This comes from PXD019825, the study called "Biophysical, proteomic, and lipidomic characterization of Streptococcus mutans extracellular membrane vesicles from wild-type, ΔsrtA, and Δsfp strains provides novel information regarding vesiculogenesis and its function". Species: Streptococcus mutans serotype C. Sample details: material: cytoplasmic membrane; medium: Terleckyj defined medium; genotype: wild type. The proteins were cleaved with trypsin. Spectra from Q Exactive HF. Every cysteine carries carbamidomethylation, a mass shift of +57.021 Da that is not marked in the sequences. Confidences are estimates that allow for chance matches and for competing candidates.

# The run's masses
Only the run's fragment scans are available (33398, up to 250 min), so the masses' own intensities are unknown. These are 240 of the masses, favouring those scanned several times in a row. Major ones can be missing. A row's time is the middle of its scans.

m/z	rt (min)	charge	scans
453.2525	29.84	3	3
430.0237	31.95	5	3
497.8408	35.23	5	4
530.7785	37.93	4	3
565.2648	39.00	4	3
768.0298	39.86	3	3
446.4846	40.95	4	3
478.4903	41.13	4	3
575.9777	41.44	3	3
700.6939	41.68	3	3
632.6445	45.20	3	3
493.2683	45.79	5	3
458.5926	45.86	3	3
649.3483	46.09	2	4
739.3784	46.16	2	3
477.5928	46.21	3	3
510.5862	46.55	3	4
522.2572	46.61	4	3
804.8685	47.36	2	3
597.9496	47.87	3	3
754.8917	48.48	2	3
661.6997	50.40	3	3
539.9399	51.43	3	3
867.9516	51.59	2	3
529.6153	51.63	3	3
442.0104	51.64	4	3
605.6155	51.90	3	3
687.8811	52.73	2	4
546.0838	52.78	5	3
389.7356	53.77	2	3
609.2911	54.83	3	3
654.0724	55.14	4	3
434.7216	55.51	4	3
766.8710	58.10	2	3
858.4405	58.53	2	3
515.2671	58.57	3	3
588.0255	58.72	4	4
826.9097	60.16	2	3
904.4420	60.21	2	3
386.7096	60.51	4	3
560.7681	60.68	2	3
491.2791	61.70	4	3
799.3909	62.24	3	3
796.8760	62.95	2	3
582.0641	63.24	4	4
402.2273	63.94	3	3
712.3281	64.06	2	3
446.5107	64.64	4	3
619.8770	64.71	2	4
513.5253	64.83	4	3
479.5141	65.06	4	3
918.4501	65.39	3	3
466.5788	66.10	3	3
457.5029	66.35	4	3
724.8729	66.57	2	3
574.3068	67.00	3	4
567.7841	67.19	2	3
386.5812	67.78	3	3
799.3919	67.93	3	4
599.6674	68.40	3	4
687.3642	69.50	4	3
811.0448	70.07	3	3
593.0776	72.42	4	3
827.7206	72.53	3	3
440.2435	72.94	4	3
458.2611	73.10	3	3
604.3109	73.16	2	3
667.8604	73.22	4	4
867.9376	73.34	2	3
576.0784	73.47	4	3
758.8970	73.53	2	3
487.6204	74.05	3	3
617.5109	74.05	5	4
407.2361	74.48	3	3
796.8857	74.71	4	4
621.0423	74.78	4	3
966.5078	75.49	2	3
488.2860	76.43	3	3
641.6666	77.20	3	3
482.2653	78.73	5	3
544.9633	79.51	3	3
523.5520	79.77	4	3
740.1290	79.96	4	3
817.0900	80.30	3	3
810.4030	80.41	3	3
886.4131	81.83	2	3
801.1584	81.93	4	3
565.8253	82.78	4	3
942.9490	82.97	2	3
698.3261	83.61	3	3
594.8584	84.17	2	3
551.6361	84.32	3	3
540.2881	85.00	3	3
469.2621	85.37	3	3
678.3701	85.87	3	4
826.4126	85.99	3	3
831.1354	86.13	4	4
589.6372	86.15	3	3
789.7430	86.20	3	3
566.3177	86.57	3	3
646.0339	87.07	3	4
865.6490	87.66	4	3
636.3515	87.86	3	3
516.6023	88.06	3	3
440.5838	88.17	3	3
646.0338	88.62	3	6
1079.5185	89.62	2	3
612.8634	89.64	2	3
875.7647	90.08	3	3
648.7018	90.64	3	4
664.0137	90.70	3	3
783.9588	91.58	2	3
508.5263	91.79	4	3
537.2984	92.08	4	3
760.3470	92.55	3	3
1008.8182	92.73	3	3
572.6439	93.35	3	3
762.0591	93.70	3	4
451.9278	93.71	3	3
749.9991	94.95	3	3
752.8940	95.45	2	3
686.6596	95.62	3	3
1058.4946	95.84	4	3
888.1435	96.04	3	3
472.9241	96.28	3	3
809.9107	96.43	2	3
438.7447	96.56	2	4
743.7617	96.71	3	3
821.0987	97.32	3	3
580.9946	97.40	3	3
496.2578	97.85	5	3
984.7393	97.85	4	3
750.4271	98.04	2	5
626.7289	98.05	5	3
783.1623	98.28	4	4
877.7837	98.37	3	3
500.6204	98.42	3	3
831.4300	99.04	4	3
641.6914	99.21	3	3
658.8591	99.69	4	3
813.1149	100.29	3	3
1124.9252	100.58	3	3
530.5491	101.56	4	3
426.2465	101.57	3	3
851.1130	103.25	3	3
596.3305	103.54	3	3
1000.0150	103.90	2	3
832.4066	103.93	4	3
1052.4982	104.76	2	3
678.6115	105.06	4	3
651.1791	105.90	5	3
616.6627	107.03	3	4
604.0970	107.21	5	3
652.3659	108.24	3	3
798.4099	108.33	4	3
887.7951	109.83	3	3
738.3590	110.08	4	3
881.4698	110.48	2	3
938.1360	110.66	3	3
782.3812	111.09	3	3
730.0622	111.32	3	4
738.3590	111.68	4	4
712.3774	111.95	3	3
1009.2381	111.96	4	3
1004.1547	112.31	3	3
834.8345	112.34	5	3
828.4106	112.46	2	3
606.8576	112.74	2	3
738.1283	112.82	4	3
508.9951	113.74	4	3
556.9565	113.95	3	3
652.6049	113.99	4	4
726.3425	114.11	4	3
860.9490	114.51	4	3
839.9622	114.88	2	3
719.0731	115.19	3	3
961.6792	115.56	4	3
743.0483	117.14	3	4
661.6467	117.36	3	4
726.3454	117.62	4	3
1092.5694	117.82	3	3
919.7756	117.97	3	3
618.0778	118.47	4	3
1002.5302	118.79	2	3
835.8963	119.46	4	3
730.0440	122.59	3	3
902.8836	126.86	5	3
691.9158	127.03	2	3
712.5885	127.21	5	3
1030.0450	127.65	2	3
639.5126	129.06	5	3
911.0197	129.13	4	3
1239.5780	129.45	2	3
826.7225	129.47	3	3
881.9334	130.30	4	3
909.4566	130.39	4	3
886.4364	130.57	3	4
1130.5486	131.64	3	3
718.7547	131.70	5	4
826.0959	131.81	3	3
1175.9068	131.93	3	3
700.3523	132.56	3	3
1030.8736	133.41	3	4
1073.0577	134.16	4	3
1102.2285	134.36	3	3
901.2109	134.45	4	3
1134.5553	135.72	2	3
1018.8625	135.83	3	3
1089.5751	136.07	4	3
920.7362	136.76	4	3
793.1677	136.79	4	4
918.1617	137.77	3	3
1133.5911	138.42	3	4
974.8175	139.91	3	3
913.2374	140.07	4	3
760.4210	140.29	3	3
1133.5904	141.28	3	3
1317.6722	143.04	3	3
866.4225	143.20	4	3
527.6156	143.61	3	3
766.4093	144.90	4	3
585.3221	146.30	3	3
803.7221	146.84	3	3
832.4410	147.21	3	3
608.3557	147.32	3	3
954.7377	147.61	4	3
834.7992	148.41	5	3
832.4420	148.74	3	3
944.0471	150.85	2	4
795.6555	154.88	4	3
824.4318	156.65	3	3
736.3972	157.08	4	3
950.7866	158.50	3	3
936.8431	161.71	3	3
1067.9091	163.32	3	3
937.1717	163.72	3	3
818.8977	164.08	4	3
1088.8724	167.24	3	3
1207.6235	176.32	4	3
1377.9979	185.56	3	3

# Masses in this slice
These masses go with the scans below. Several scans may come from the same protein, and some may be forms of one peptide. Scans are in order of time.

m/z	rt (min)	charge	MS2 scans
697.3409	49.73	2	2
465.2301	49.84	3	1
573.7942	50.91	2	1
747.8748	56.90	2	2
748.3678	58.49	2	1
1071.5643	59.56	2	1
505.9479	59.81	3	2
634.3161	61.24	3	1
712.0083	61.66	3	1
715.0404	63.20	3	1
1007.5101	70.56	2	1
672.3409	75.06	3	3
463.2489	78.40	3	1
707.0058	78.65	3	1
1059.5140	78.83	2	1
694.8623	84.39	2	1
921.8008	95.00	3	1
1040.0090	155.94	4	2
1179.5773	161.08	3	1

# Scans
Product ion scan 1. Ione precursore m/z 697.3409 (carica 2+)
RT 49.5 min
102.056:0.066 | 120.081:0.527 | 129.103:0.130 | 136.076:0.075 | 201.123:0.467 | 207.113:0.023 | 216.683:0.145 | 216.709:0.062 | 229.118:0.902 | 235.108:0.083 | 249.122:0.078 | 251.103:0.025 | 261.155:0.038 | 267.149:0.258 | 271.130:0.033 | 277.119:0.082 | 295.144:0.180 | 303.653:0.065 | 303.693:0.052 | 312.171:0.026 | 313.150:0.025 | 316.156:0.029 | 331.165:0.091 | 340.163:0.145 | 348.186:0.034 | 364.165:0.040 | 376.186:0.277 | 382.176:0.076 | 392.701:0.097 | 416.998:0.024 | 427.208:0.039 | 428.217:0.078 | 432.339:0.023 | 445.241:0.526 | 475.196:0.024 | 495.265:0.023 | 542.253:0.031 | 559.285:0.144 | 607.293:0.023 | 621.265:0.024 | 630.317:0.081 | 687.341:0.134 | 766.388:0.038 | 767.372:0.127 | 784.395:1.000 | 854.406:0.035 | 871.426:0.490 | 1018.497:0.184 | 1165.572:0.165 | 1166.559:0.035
Peak identities:
y2 +NK	261.155
y3 +S	348.186
y4 +P	445.241
y5 +N	559.285
y6 +A	630.317
y7 +G	687.341
y8 +P	784.395
y8++	392.701
y9 +S	871.426
y10 +F	1018.497
y11 +F	1165.572
b2 +VE	229.118
b3 +F	376.186
y1-H2O	129.103
y3-NH3	331.165
y4-NH3	428.217
y5-NH3	542.253
y8-H2O	766.388
y8-NH3	767.372
y9-NH3	854.406
y9-H2O++	427.208
a2	201.123
int. FS-CO	207.113
int. FS	235.108
int. EF-CO	249.122
int. FF-CO	267.149
int. EF	277.119
int. FF	295.144
int. SPGA	313.150
int. PGAN	340.163
int. FFS-H2O	364.165
int. FFS	382.176
immonium E	102.056
immonium F	120.081
Candidate: VEFFSPGANPSNK (prob. 99%)
Protein: Formate acetyltransferase (pfl, Q59934)

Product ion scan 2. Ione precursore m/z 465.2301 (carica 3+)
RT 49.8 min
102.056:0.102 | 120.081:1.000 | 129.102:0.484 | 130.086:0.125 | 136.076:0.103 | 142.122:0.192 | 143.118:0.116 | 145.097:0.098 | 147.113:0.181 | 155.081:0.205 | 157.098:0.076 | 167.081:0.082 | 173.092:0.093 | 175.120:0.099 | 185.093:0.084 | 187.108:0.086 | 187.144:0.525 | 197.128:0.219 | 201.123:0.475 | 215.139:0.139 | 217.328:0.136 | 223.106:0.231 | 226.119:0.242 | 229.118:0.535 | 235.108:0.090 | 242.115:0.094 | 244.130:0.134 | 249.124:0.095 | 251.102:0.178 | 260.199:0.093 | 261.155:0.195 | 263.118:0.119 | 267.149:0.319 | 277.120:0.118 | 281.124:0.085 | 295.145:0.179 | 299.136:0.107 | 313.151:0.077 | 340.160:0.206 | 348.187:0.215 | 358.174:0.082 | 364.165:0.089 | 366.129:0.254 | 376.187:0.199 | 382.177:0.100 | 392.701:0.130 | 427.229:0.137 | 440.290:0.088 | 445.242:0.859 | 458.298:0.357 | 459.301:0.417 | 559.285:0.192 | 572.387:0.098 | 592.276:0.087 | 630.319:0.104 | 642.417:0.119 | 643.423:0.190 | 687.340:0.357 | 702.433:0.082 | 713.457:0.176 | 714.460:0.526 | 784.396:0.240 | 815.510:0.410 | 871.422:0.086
Same neutral mass as scan 1, at another charge and at about the same time. Recurring here: scan 1's y3, y4, y5, y6, y7, y8, y8++ and y9.
Peak identities:
y1 +K	147.113
y2 +N	261.155
y3 +S	348.187
y4 +P	445.242
y5 +N	559.285
y6 +A	630.319
y7 +G	687.340
y8 +P	784.396
y8++	392.701
y9 +S	871.422
b2 +VE	229.118
b3 +F	376.187
y1-H2O	129.102
y1-NH3	130.086
y2-NH3	244.130
y4-H2O	427.229
b3-H2O	358.174
b5-H2O	592.276
a2	201.123
int. PG	155.081
int. SP-CO	157.098
int. SP-H2O	167.081
int. SP	185.093
int. PGA	226.119
int. FS	235.108
int. SPG	242.115
int. EF-CO	249.124
int. FF-CO	267.149
int. EF	277.120
int. NPS-H2O	281.124
int. FF	295.145
int. NPS	299.136
int. SPGA	313.151
int. PGAN	340.160
int. FFS-H2O	364.165
int. FFS	382.177
immonium E	102.056
immonium F	120.081
Candidate: VEFFSPGANPSNK (prob. 99%)
Protein: Formate acetyltransferase (pfl, Q59934)

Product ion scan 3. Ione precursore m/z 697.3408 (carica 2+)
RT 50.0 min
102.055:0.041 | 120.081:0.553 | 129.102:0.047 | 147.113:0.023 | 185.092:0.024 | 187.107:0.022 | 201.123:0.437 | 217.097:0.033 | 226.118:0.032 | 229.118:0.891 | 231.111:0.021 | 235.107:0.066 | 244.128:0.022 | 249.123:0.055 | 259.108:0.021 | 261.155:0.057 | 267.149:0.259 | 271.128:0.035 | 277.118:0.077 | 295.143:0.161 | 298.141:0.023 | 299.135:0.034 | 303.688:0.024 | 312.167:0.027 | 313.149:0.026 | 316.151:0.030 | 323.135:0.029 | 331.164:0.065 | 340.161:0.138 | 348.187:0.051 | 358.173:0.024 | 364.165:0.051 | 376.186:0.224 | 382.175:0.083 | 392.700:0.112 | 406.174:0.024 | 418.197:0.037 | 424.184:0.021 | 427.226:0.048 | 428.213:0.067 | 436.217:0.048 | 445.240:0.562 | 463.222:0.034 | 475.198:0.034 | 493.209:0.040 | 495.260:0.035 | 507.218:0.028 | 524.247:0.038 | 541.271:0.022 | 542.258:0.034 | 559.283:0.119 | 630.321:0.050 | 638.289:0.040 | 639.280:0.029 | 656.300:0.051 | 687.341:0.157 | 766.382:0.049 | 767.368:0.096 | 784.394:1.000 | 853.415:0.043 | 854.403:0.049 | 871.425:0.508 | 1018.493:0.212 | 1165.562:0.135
The same precursor as scan 1. The peaks in common include that scan's y5, y6, y7, y8, y8++, y9, y10 and y11.
Peak identities:
y1 +K	147.113
y2 +N	261.155
y3 +S	348.187
y4 +P	445.240
y5 +N	559.283
y6 +A	630.321
y7 +G	687.341
y8 +P	784.394
y8++	392.700
y9 +S	871.425
y9++	436.217
y10 +F	1018.493
y11 +F	1165.562
b2 +VE	229.118
b3 +F	376.186
y1-H2O	129.102
y2-NH3	244.128
y3-NH3	331.164
y4-H2O	427.226
y4-NH3	428.213
y5-H2O	541.271
y5-NH3	542.258
y8-H2O	766.382
y8-NH3	767.368
y9-H2O	853.415
y9-NH3	854.403
b3-H2O	358.173
a2	201.123
int. SP	185.092
int. FS-H2O	217.097
int. PGA	226.118
int. FS	235.107
int. EF-CO	249.123
int. EF-H2O	259.108
int. FF-CO	267.149
int. EF	277.118
int. FF	295.143
int. NPS	299.135
int. SPGA	313.149
int. PGAN	340.161
int. FFS-H2O	364.165
int. FFS	382.175
int. EFF-H2O	406.174
int. EFF	424.184
int. PGANPS	524.247
immonium E	102.055
immonium F	120.081
Candidate: VEFFSPGANPSNK (prob. 99%)
Protein: Formate acetyltransferase (pfl, Q59934)

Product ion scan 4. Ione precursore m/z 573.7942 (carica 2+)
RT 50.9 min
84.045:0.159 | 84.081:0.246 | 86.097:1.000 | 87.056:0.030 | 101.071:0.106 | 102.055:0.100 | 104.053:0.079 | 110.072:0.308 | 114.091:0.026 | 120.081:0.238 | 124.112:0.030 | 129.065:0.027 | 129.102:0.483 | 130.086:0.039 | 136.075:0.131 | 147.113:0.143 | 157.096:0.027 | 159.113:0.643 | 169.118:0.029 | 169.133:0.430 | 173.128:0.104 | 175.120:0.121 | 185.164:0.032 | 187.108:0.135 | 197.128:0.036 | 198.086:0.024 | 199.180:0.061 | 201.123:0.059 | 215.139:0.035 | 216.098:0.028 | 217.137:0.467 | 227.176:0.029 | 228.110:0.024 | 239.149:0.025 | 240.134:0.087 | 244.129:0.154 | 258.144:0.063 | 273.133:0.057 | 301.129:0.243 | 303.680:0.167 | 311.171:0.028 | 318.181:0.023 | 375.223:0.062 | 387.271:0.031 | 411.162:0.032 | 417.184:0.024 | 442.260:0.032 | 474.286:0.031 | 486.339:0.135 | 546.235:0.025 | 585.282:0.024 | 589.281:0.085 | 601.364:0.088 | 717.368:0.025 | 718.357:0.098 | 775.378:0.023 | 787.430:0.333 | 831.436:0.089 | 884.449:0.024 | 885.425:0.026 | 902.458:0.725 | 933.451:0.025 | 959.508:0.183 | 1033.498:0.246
Peak identities:
y1 +R	175.120
y3 +IV	387.271
y4 +V	486.339
y5 +D	601.364
y7 +GE	787.430
y8 +N[+0.9840]	902.458
y9 +M	1033.498
b4	417.184
y8-H2O	884.449
y8-NH3	885.425
a2	217.137
immonium E-H2O	84.045
immonium L/I	86.097
immonium E	102.055
immonium M	104.053
Candidate: IMN[+0.9840]GEDVIVR (prob. 99%)
Protein: Formate acetyltransferase (pfl, Q59934)

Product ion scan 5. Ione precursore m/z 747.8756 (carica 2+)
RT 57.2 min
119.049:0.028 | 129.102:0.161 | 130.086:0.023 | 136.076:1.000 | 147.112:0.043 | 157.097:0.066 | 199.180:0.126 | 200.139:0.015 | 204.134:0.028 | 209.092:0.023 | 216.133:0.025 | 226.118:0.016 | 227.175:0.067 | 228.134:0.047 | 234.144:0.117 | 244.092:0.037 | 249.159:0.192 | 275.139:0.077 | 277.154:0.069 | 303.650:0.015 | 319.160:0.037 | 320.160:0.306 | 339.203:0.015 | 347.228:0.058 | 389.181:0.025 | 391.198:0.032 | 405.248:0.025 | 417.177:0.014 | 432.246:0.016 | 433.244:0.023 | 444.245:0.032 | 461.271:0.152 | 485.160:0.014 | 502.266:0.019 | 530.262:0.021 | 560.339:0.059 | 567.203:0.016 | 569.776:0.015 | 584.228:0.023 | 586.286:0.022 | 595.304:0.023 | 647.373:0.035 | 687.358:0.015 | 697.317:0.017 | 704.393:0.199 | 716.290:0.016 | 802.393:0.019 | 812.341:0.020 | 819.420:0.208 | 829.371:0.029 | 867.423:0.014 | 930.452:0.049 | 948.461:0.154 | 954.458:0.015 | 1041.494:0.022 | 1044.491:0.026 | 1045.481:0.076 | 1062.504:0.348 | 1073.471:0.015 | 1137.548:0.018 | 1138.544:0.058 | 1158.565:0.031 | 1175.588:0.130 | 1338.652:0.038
Peak identities:
y1 +K	147.112
y2 +S	234.144
y3 +L	347.228
y4 +N	461.271
y5 +V	560.339
y6 +S	647.373
y7 +G	704.393
y8 +D	819.420
y9 +E	948.461
y10 +N	1062.504
y11 +L	1175.588
y12 +Y	1338.652
b2 +GV	157.097
b3 +Y	320.160
b4 +L	433.244
y1-NH3	130.086
y2-H2O	216.133
y4-NH3	444.245
y8-NH3	802.393
y9-H2O	930.452
y10-H2O	1044.491
y10-NH3	1045.481
y11-NH3	1158.565
b5-NH3	530.262
a2	129.102
a4	405.248
int. LN-CO	200.139
int. LN	228.134
int. NE	244.092
int. YL-CO	249.159
int. YL	277.154
int. YLN	391.198
immonium Y	136.076
Candidate: GVYLNEDGSVNLSK (prob. 99%)
Protein: Formate acetyltransferase (pfl, Q59934)

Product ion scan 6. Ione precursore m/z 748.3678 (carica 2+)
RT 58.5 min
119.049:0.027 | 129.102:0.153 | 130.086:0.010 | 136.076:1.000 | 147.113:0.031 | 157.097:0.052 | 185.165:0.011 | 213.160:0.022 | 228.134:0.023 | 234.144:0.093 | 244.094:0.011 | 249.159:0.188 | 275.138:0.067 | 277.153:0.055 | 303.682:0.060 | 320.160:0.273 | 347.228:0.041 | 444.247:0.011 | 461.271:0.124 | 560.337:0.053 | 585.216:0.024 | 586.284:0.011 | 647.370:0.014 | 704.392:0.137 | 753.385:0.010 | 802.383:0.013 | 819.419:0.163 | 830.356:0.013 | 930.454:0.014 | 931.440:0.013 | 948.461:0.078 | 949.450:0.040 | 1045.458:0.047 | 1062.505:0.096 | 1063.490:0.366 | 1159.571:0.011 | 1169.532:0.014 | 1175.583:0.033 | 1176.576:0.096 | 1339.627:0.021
Compared with scan 5, the neutral mass is about 0.98 Da heavier. Shared peaks include that scan's y2, y3, y4, y5, y6, y7, y8 and y9. Moved by the same mass: scan 5's y10 to 1063.490, y11 to 1176.576, y12 to 1339.627.
Peak identities:
y1 +K	147.113
y2 +S	234.144
y3 +L	347.228
y4 +N	461.271
y5 +V	560.337
y6 +S	647.370
y7 +G	704.392
y8 +D	819.419
y9 +E	948.461
y10 +N[+0.9840]	1063.490
y11 +L	1176.576
y12 +Y	1339.627
b2 +GV	157.097
b3 +Y	320.160
y1-NH3	130.086
y4-NH3	444.247
y9-H2O	930.454
y9-NH3	931.440
a2	129.102
int. NL	228.134
int. YL-CO	249.159
int. YL	277.153
immonium Y	136.076
Candidate: GVYLN[+0.9840]EDGSVNLSK (prob. 98%)
Protein: Formate acetyltransferase (pfl, Q59934)

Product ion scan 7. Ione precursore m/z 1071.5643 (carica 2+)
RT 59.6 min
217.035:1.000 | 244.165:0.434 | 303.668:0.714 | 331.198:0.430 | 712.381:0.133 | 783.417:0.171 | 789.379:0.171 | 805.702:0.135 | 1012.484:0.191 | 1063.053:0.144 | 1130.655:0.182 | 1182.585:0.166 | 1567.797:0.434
Peak identities:
y2 +PK	244.165
y3 +S	331.198
y11	1130.655
y15	1567.797
b6	712.381
b7 +A	783.417
b9 +ND	1012.484
b11 +GI	1182.585
precursor-NH3++	1063.053
Candidate: KLDFAHANDGISLTTQVSPK (prob. 90%)
Protein: Formate acetyltransferase (pfl, Q59934)

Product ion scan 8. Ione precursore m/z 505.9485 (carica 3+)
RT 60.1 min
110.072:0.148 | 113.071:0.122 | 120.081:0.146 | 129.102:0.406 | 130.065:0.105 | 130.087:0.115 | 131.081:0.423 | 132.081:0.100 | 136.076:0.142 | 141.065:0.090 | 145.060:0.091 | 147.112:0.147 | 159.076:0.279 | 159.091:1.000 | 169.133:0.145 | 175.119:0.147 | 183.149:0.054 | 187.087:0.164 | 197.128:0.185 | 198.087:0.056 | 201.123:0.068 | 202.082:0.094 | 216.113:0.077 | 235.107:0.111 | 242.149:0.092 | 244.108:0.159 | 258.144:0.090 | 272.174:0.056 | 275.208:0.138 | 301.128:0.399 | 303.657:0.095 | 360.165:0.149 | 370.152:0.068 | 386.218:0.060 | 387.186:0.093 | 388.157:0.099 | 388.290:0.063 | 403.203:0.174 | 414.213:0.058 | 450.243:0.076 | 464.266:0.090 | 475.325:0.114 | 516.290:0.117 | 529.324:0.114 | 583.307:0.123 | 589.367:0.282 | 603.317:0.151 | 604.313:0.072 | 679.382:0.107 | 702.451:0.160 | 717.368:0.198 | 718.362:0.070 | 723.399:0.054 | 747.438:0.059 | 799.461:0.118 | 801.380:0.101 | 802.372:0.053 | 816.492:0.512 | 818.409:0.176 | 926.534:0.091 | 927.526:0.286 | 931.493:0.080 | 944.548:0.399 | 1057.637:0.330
Peak identities:
y1 +K	147.112
y2 +K	275.208
y3 +L	388.290
y4 +S	475.325
y5 +N	589.367
y6 +L	702.451
y7 +N	816.492
y8 +Q	944.548
y9 +L	1057.637
y9++	529.324
y12++ +GGW	679.382
b2 +AS	159.076
y1-H2O	129.102
y1-NH3	130.087
y7-NH3	799.461
y8-H2O	926.534
y8-NH3	927.526
y8-NH3++	464.266
b2-H2O	141.065
b3-H2O	198.087
a2	131.081
int. SG	145.060
int. SL	201.123
int. NS	202.082
int. GW-CO	216.113
int. LQ	242.149
int. GW	244.108
int. GGW	301.128
int. GGWL	414.213
immonium W	159.091
Candidate: ASGGWLQNLNSLKK (prob. 99%)
Protein: Formate acetyltransferase (pfl, Q59934)

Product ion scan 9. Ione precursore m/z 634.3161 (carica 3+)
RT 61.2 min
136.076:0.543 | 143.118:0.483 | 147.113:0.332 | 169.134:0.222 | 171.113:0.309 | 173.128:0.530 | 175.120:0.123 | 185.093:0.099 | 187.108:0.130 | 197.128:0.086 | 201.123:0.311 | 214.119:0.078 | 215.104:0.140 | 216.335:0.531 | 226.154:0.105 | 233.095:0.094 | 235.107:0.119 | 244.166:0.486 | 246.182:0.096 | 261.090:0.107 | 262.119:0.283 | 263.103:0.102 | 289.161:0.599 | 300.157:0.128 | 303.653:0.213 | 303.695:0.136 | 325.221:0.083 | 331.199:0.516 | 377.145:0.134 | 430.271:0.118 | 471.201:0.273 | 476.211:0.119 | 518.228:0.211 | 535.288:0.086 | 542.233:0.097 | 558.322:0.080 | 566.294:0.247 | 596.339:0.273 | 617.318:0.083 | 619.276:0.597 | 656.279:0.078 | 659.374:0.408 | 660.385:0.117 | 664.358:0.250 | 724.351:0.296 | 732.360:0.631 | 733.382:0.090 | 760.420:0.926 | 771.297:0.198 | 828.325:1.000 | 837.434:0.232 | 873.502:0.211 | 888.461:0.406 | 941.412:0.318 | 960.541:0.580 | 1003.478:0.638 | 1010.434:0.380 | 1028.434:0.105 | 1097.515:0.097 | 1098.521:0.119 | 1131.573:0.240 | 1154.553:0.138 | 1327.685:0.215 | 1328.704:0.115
Relative to scan 7, the neutral mass is about 241.19 Da lighter. Shared peaks include that scan's y2 and y3. Shifted by that mass: scan 7's b6 to 471.201 (b4 here), b7 to 542.233 (b5 here), b9 to 771.297 (b7 here), b11 to 941.412 (b9 here).
Peak identities:
y1 +K	147.113
y2 +P	244.166
y3 +S	331.199
y4 +V	430.271
y5 +Q	558.322
y6 +T	659.374
y7 +T	760.420
y8 +L	873.502
y9 +S	960.541
b2 +DF	263.103
b4 +AH	471.201
b5 +A	542.233
b6 +N	656.279
b7 +D	771.297
b8 +G	828.325
b9 +I	941.412
b10 +S	1028.434
y2-H2O	226.154
b7-H2O++	377.145
b10-H2O	1010.434
a2	235.107
Candidate: DFAHANDGISLTTQVSPK (prob. 99%)
Protein: Formate acetyltransferase (pfl, Q59934)

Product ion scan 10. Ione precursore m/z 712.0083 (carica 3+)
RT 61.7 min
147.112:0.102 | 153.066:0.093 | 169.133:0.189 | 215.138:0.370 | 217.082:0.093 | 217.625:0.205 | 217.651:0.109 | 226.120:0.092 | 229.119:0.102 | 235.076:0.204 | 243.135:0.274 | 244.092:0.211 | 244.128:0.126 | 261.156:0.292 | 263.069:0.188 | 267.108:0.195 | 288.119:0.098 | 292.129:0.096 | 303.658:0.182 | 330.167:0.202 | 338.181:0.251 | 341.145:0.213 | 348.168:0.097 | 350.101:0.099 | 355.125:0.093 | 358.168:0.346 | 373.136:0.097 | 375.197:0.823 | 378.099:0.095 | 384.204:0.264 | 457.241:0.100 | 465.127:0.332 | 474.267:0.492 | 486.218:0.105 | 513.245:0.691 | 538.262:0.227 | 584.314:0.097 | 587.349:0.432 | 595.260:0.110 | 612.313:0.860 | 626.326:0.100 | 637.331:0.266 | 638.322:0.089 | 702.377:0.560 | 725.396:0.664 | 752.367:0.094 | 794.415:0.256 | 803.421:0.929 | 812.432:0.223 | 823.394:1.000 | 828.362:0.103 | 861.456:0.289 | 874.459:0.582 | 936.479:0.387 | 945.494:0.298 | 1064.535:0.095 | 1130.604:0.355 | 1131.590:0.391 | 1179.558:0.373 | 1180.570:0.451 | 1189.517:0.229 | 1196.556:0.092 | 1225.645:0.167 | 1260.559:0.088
Peak identities:
y1 +K	147.112
y2 +N	261.156
y3 +N	375.197
y4 +V	474.267
y5 +L	587.349
y6 +D	702.377
y7 +T	803.421
y8 +A	874.459
y9 +A	945.494
b3 +VFH	384.204
b4 +E	513.245
b5 +V	612.313
b6 +L	725.396
b7 +S	812.432
b10 +M[+15.9949]DD	1189.517
b10++	595.260
b11 +A	1260.559
y2-NH3	244.128
y3-NH3	358.168
y4-NH3	457.241
b7-H2O	794.415
b11-CH4SO	1196.556
a5	584.314
int. TD	217.082
int. EV	229.119
int. SM[+15.9949]	235.076
int. M[+15.9949]D	263.069
int. HE	267.108
int. ATD	288.119
int. TDL	330.167
int. SM[+15.9949]D	350.101
int. DDAA	373.136
int. SM[+15.9949]DD	465.127
Candidate: VFHEVLSM[+15.9949]DDAATDLVNNK (prob. 99%)
Protein: Formate acetyltransferase (pfl, Q59934)
Looks chimeric with: IEDQLGEVAEYR/2 at m/z 711.35, with b2 243.135, y2 338.181, b4 486.218, y4 538.262, y5 637.331, y7 823.394, y8 936.479, y9 1064.535, y10 1179.558

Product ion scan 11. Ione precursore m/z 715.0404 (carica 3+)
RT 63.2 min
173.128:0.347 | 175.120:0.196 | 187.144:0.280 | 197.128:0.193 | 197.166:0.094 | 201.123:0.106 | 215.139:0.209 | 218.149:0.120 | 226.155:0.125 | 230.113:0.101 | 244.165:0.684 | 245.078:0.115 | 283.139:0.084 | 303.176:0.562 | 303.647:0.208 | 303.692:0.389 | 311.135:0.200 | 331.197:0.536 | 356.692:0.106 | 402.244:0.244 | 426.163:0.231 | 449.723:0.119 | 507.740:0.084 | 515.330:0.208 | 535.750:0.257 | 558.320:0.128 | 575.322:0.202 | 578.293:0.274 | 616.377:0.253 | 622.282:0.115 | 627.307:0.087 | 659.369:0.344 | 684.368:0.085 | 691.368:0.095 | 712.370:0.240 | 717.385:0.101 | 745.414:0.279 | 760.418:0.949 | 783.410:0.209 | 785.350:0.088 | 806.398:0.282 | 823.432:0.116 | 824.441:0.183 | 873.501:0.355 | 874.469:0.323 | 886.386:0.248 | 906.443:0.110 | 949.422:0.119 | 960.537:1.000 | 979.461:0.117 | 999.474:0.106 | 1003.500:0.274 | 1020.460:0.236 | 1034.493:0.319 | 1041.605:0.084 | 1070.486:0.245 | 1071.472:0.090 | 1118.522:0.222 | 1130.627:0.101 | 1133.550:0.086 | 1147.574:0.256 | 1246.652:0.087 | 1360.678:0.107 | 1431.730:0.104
Compared with scan 7, this peptide measures about 0.99 Da heavier. Shared peaks include that scan's b6, b7, y2 and y3.
Peak identities:
y2 +PK	244.165
y3 +S	331.197
y5 +QV	558.320
y6 +T	659.369
y7 +T	760.418
y8 +L	873.501
y9 +S	960.537
y11 +GI	1130.627
y13 +N[+0.9840]D	1360.678
y14 +A	1431.730
b5	575.322
b6 +H	712.370
b6++	356.692
b7 +A	783.410
b8++ +N[+0.9840]	449.723
b10 +DG	1070.486
b10++	535.750
y2-H2O	226.155
Candidate: KLDFAHAN[+0.9840]DGISLTTQVSPK (prob. 95%)
Protein: Formate acetyltransferase (pfl, Q59934)

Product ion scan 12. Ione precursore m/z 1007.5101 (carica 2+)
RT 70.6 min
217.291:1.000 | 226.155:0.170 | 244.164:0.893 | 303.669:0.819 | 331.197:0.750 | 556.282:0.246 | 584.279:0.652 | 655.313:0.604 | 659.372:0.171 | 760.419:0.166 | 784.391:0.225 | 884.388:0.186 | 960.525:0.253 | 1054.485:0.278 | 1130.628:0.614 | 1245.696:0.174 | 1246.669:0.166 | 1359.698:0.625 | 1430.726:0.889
Relative to scan 9, the neutral mass is about 113.08 Da heavier. The peaks in common include that scan's y2, y3, y6, y7 and y9. Shifted by that mass: scan 9's b4 to 584.279 (b5 here), b5 to 655.313 (b6 here), b7 to 884.388 (b8 here), b9 to 1054.485 (b10 here).
Peak identities:
y2 +PK	244.164
y3 +S	331.197
y6 +TQV	659.372
y7 +T	760.419
y9 +SL	960.525
y11 +GI	1130.628
y13 +ND	1359.698
y14 +A	1430.726
y15++ +H	784.391
b5	584.279
b6 +A	655.313
b8 +ND	884.388
b10 +GI	1054.485
y2-H2O	226.155
a5	556.282
Candidate: LDFAHANDGISLTTQVSPK (prob. 90%)
Protein: Formate acetyltransferase (pfl, Q59934)

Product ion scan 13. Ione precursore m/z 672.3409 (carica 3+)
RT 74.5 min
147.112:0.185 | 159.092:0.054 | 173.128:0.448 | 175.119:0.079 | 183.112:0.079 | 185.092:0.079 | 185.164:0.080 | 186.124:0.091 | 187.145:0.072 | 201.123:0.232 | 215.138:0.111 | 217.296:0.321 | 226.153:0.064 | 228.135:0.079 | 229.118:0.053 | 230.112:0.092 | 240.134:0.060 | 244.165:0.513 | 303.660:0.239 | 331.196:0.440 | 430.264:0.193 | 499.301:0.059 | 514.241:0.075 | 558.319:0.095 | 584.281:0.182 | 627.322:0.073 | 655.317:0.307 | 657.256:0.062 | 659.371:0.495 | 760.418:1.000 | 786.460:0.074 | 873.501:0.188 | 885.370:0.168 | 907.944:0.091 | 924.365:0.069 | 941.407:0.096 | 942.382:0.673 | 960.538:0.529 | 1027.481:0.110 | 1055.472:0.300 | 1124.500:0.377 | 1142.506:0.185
Relative to scan 12, this peptide measures about 1.00 Da heavier. Shared peaks include scan 12's b5, b6, y2, y3, y6, y7 and y9. Moved by the same mass: scan 12's b8 to 885.370, b10 to 1055.472.
Peak identities:
y1 +K	147.112
y2 +P	244.165
y3 +S	331.196
y4 +V	430.264
y5 +Q	558.319
y6 +T	659.371
y7 +T	760.418
y8 +L	873.501
y9 +S	960.538
b2 +LD	229.118
b5 +FAH	584.281
b6 +A	655.317
b8 +N[+0.9840]D	885.370
b10 +GI	1055.472
b11 +S	1142.506
y2-H2O	226.153
b11-H2O	1124.500
a2	201.123
a6	627.322
a10	1027.481
int. SP	185.092
int. LT-CO	187.145
int. LT	215.138
int. QV	228.135
int. TQ	230.112
Candidate: LDFAHAN[+0.9840]DGISLTTQVSPK (prob. 95%)
Protein: Formate acetyltransferase (pfl, Q59934)

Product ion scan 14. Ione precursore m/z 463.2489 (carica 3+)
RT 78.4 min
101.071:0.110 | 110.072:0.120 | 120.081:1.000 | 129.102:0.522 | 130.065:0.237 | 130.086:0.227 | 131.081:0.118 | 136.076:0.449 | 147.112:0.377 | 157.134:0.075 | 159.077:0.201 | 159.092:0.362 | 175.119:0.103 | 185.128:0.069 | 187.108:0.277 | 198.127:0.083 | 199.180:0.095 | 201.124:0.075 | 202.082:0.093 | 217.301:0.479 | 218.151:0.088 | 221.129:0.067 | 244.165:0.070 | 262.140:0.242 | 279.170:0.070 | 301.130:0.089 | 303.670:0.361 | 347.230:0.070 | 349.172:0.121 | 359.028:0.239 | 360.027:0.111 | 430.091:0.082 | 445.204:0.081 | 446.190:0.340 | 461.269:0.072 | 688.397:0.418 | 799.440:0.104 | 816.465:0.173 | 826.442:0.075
Compared with scan 8, this peptide measures about 128.10 Da lighter. Shared peaks include scan 8's b2 and y1. Moved by the same mass: that scan's y4 to 347.230 (y3 here), y5 to 461.269 (y4 here), y7 to 688.397 (y6 here), y8 to 816.465 (y7 here).
Peak identities:
y1 +K	147.112
y3 +SL	347.230
y4 +N	461.269
y6 +NL	688.397
y7 +Q	816.465
b2 +AS	159.077
y1-H2O	129.102
y1-NH3	130.086
y5-NH3++	279.170
y7-NH3	799.440
a2	131.081
int. SGG	202.082
int. GGW	301.130
immonium Q	101.071
immonium W	159.092
Candidate: ASGGWLQNLNSLK (prob. 99%)
Protein: Formate acetyltransferase (pfl, Q59934)

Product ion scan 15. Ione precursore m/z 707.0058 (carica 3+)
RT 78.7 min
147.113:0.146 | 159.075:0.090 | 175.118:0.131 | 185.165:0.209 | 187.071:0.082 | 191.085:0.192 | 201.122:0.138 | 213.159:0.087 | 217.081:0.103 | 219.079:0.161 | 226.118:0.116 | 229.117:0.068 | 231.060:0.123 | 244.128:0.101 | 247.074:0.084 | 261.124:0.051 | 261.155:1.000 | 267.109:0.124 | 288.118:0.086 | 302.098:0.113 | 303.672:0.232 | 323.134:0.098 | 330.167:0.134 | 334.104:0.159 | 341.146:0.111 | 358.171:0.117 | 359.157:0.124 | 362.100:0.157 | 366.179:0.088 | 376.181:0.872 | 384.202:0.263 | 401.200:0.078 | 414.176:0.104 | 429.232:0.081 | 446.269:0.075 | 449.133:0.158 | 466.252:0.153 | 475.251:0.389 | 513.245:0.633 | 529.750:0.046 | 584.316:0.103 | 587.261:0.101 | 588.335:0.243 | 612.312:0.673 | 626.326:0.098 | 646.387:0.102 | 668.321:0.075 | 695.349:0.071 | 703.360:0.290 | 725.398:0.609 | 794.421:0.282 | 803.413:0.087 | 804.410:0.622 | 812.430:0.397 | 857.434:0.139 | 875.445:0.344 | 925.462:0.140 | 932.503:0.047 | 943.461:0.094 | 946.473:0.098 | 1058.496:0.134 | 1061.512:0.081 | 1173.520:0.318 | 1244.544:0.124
Against scan 10, this peptide measures about 15.01 Da lighter. Shared peaks include scan 10's b3, b4, b5, b6, b7, y1 and y2.
Peak identities:
y1 +K	147.113
y2 +N	261.155
y3 +N[+0.9840]	376.181
y4 +V	475.251
y5 +L	588.335
y6 +D	703.360
y7 +T	804.410
y8 +A	875.445
y9 +A	946.473
y10 +D	1061.512
b3 +VFH	384.202
b4 +E	513.245
b5 +V	612.312
b6 +L	725.398
b7 +S	812.430
b8 +M	943.461
b9 +D	1058.496
b9++	529.750
b10 +D	1173.520
b10++	587.261
b11 +A	1244.544
y2-NH3	244.128
y3-H2O	358.171
y3-NH3	359.157
y8-H2O	857.434
b7-H2O	794.421
b8-H2O	925.462
a5	584.316
int. DA-CO	159.075
int. VL-CO	185.165
int. DA	187.071
int. SM-CO	191.085
int. LS	201.122
int. VL	213.159
int. TD	217.081
int. SM	219.079
int. EV	229.117
int. DD	231.060
int. MD	247.074
int. HE	267.109
int. ATD	288.118
int. DDA	302.098
int. TDL	330.167
int. SMD	334.104
int. MDD	362.100
int. HEV	366.179
int. ATDL	401.200
int. FHE	414.176
int. EVLS	429.232
int. SMDD	449.133
Candidate: VFHEVLSMDDAATDLVN[+0.9840]NK (prob. 95%)
Protein: Formate acetyltransferase (pfl, Q59934)

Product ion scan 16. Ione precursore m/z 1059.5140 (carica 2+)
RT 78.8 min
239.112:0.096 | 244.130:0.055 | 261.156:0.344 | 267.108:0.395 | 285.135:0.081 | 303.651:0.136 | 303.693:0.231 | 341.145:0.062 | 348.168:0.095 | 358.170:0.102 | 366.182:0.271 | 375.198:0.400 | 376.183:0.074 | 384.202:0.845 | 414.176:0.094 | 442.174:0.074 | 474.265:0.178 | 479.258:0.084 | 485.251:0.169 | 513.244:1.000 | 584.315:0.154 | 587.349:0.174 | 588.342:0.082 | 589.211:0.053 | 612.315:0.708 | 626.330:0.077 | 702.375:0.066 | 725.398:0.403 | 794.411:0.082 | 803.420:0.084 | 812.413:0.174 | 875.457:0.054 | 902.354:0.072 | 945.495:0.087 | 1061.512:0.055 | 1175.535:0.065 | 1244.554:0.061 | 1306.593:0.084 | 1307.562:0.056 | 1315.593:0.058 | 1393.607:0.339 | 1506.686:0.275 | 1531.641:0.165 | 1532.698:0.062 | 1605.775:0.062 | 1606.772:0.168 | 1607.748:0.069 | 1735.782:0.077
Relative to scan 15, this peptide measures about 0.98 Da lighter. Shared peaks include that scan's b3, b4, b5, b6, b11 and y2. Moved by the same mass: that scan's y3 to 375.198, y4 to 474.265, y5 to 587.349, y6 to 702.375, y7 to 803.420.
Peak identities:
y2 +NK	261.156
y3 +N	375.198
y4 +V	474.265
y5 +L	587.349
y6 +D	702.375
y7 +T	803.420
y9 +AA	945.495
y11 +DD	1175.535
y12 +M	1306.593
y13 +S	1393.607
y14 +L	1506.686
y15 +V	1605.775
b3 +VFH	384.202
b4 +E	513.244
b5 +V	612.315
b6 +L	725.398
b11	1244.554
b12 +A	1315.593
y2-NH3	244.130
y3-NH3	358.170
b7-H2O	794.411
a4	485.251
a5	584.315
int. HE-CO	239.112
int. HE	267.108
int. FH	285.135
int. FHE	414.176
int. HEVL	479.258
Candidate: VFHEVLSMDDAATDLVNNK (prob. 99%)
Protein: Formate acetyltransferase (pfl, Q59934)

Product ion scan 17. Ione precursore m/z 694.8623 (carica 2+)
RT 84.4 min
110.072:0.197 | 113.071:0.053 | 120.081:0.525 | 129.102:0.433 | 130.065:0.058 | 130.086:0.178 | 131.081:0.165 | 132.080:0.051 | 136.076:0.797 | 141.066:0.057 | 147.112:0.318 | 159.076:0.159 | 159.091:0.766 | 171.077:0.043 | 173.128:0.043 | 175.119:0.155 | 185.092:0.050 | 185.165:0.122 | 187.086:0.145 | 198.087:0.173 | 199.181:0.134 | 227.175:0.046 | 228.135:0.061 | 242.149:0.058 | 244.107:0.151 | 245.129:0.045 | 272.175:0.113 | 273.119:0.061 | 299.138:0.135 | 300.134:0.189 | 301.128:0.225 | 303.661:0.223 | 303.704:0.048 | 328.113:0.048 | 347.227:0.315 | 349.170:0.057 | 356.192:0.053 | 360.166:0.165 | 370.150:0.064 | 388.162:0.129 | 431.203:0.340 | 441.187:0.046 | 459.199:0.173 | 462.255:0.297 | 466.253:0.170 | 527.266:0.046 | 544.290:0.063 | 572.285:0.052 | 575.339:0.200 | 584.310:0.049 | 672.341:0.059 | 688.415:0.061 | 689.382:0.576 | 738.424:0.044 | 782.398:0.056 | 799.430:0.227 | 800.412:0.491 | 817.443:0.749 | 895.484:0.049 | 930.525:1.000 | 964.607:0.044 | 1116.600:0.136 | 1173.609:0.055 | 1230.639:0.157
Relative to scan 14, this peptide measures about 0.99 Da heavier. The peaks in common include scan 14's b2, y1 and y3. Shifted by that mass: scan 14's y4 to 462.255, y6 to 689.382, y7 to 817.443.
Peak identities:
y1 +K	147.112
y3 +SL	347.227
y4 +N[+0.9840]	462.255
y5 +L	575.339
y6 +N	689.382
y7 +Q	817.443
y8 +L	930.525
y9 +W	1116.600
y10 +G	1173.609
y11 +G	1230.639
b2 +AS	159.076
b4 +GG	273.119
b5 +W	459.199
b6 +L	572.285
y1-H2O	129.102
y1-NH3	130.086
y7-H2O	799.430
y7-NH3	800.412
b2-H2O	141.066
b3-H2O	198.087
b5-H2O	441.187
a2	131.081
a5	431.203
a6	544.290
int. NL	228.135
int. LQ	242.149
int. GW	244.107
int. GGW	301.128
int. LQN	356.192
int. SGGW	388.162
immonium W	159.091
Candidate: ASGGWLQNLN[+0.9840]SLK (prob. 99%)
Protein: Formate acetyltransferase (pfl, Q59934)

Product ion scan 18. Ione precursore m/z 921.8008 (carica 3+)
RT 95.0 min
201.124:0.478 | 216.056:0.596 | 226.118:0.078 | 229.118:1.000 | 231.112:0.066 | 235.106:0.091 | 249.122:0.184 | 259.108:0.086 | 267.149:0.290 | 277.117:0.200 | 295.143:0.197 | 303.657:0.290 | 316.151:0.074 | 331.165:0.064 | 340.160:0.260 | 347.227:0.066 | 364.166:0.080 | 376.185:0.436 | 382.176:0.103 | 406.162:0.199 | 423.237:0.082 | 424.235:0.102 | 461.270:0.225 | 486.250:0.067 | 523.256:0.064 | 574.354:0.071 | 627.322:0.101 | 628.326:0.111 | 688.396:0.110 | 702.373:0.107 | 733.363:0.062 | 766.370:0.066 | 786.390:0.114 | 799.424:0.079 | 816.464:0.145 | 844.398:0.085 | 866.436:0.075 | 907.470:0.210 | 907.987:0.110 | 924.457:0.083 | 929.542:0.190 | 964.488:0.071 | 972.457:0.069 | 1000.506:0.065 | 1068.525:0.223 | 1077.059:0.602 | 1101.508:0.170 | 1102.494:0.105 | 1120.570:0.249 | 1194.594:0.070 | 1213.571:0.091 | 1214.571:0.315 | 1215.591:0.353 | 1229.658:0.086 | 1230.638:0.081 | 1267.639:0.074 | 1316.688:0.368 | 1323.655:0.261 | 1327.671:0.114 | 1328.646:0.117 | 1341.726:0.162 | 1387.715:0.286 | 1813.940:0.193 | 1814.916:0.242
Peak identities:
y3 +SLK	347.227
y4 +N	461.270
y5 +L	574.354
y6 +N	688.396
y7 +Q	816.464
y8 +L	929.542
y11 +GGW	1229.658
y12 +S	1316.688
y13 +A	1387.715
y17	1813.940
y17++	907.470
y18++ +N	964.488
y21++ +PGA	1077.059
y22++ +S	1120.570
y24++ +FF	1267.639
b2 +VE	229.118
b3 +F	376.185
b4 +F	523.256
y7-NH3	799.424
y21-NH3++	1068.525
y25-NH3++	1323.655
a2	201.124
int. PGA	226.118
int. FS	235.106
int. EF-CO	249.122
int. EF-H2O	259.108
int. FF-CO	267.149
int. EF	277.117
int. FF	295.143
int. PGAN	340.160
int. FFS-H2O	364.166
int. FFS	382.176
Candidate: VEFFSPGANPSNKASGGWLQNLNSLK isolated at M+1 (prob. 99%)
Protein: Formate acetyltransferase (pfl, Q59934)

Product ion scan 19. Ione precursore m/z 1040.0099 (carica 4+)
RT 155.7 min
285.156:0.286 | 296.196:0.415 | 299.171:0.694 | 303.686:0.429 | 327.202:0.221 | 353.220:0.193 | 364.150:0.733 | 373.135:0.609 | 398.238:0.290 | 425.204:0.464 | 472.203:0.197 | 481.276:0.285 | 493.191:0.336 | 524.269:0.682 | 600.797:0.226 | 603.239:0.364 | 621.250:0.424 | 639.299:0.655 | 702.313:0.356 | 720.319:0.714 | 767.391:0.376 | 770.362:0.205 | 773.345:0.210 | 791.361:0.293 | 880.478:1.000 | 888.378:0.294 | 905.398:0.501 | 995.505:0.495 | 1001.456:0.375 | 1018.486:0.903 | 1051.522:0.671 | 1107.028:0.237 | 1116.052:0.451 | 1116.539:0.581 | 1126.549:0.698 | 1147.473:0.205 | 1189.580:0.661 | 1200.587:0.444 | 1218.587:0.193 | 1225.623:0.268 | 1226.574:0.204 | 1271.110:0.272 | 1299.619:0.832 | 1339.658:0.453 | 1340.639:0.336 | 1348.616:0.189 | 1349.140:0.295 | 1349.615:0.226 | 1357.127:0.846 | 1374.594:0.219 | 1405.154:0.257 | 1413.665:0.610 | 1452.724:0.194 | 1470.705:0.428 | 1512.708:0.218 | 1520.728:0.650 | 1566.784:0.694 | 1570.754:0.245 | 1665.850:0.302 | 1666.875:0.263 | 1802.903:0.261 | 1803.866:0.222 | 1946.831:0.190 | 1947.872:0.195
Peak identities:
y3 +YDK	425.204
y4 +V	524.269
y5 +D	639.299
y6 +K	767.391
y7 +L	880.478
y8 +D	995.505
y9 +M	1126.549
y10 +V	1225.623
y11 +N	1339.658
y12 +L	1452.724
y13 +N	1566.784
y14 +V	1665.850
y15 +H	1802.903
y19++	1051.522
y20++ +E	1116.052
y21++ +F	1189.580
y22++ +Y	1271.110
y23++ +G	1299.619
y24++ +D	1357.127
y25++ +L	1413.665
y27++ +TI	1520.728
b3 +TFD	364.150
b4 +E	493.191
b5 +Q	621.250
b6 +V	720.319
b7 +A	791.361
b8 +N	905.398
b9 +L	1018.486
b11 +VT	1218.587
y20-H2O++	1107.028
y24-NH3++	1348.616
y25-NH3++	1405.154
b5-H2O	603.239
b6-H2O	702.313
b7-H2O	773.345
b8-NH3	888.378
b9-NH3	1001.456
b11-H2O	1200.587
int. VAN	285.156
int. QVA	299.171
int. NLV	327.202
int. DEQ	373.135
int. VANL	398.238
int. DEQV	472.203
Candidate: TFDEQVANLVTILDGYFEGGGQHVNLNVMDLKDVYDK (prob. 99%)
Protein: Formate acetyltransferase (pfl, Q59934)

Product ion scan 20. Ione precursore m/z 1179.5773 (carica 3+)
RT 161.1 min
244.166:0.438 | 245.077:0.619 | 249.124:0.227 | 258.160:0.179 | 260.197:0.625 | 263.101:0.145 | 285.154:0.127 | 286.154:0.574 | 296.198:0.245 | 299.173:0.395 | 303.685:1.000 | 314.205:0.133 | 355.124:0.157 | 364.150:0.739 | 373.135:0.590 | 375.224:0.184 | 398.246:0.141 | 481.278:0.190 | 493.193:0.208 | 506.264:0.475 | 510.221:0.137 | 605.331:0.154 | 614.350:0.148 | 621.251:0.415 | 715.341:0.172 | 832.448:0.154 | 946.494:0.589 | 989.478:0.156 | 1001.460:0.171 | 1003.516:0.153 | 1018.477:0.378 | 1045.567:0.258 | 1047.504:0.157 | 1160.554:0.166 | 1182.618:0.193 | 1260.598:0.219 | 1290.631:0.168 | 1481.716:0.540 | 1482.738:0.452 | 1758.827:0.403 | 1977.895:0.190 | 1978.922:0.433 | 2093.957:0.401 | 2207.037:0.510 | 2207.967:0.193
Compared with scan 19, the neutral mass is about 620.30 Da lighter. The peaks in common include that scan's b3, b4, b5 and b9. Shifted by that mass, divided by the ion's charge: scan 19's y10 to 605.331 (y5 here), y13 to 946.494 (y8 here), y14 to 1045.567 (y9 here), y15 to 1182.618 (y10 here), y23++ to 989.478 (y18++ here).
Peak identities:
y2 +LK	260.197
y3 +D	375.224
y4 +M	506.264
y5 +V	605.331
y7 +LN	832.448
y8 +N	946.494
y9 +V	1045.567
y10 +H	1182.618
y18++	989.478
b2 +TF	249.124
b3 +D	364.150
b4 +E	493.193
b5 +Q	621.251
b9	1018.477
b9-NH3	1001.460
int. VAN	285.154
int. LVT-H2O	296.198
int. QVA	299.173
int. LVT	314.205
int. DEQ-H2O	355.124
int. DEQ	373.135
Candidate: TFDEQVANLVTILDGYFEGGGQHVNLNVMDLK (prob. 90%)
Protein: Formate acetyltransferase (pfl, Q59934)

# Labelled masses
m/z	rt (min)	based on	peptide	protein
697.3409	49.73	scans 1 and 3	VEFFSPGANPSNK	pfl
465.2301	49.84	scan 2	VEFFSPGANPSNK	pfl
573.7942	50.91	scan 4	IMN[+0.9840]GEDVIVR	pfl
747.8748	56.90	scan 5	GVYLNEDGSVNLSK	pfl
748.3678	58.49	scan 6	GVYLN[+0.9840]EDGSVNLSK	pfl
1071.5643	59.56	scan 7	KLDFAHANDGISLTTQVSPK	pfl
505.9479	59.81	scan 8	ASGGWLQNLNSLKK	pfl
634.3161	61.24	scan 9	DFAHANDGISLTTQVSPK	pfl
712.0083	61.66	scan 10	VFHEVLSM[+15.9949]DDAATDLVNNK	pfl
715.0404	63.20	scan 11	KLDFAHAN[+0.9840]DGISLTTQVSPK	pfl
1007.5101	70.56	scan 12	LDFAHANDGISLTTQVSPK	pfl
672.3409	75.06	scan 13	LDFAHAN[+0.9840]DGISLTTQVSPK	pfl
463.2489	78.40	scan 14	ASGGWLQNLNSLK	pfl
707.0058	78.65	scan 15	VFHEVLSMDDAATDLVN[+0.9840]NK	pfl
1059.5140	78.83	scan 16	VFHEVLSMDDAATDLVNNK	pfl
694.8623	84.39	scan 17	ASGGWLQNLN[+0.9840]SLK	pfl
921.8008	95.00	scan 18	VEFFSPGANPSNKASGGWLQNLNSLK isolated at M+1	pfl
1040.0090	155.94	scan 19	TFDEQVANLVTILDGYFEGGGQHVNLNVMDLKDVYDK	pfl
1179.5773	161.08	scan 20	TFDEQVANLVTILDGYFEGGGQHVNLNVMDLK	pfl

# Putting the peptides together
- Scans 1, 2, 3, 4, 5, 6, 7, 8, 9, 10, 11, 12, 13, 14, 15, 16, 17, 18, 19 and 20: 12 peptides of Formate acetyltransferase (pfl, Q59934). These scans cover residues 624-683, 688-734 and 757-775 of its 775 residues.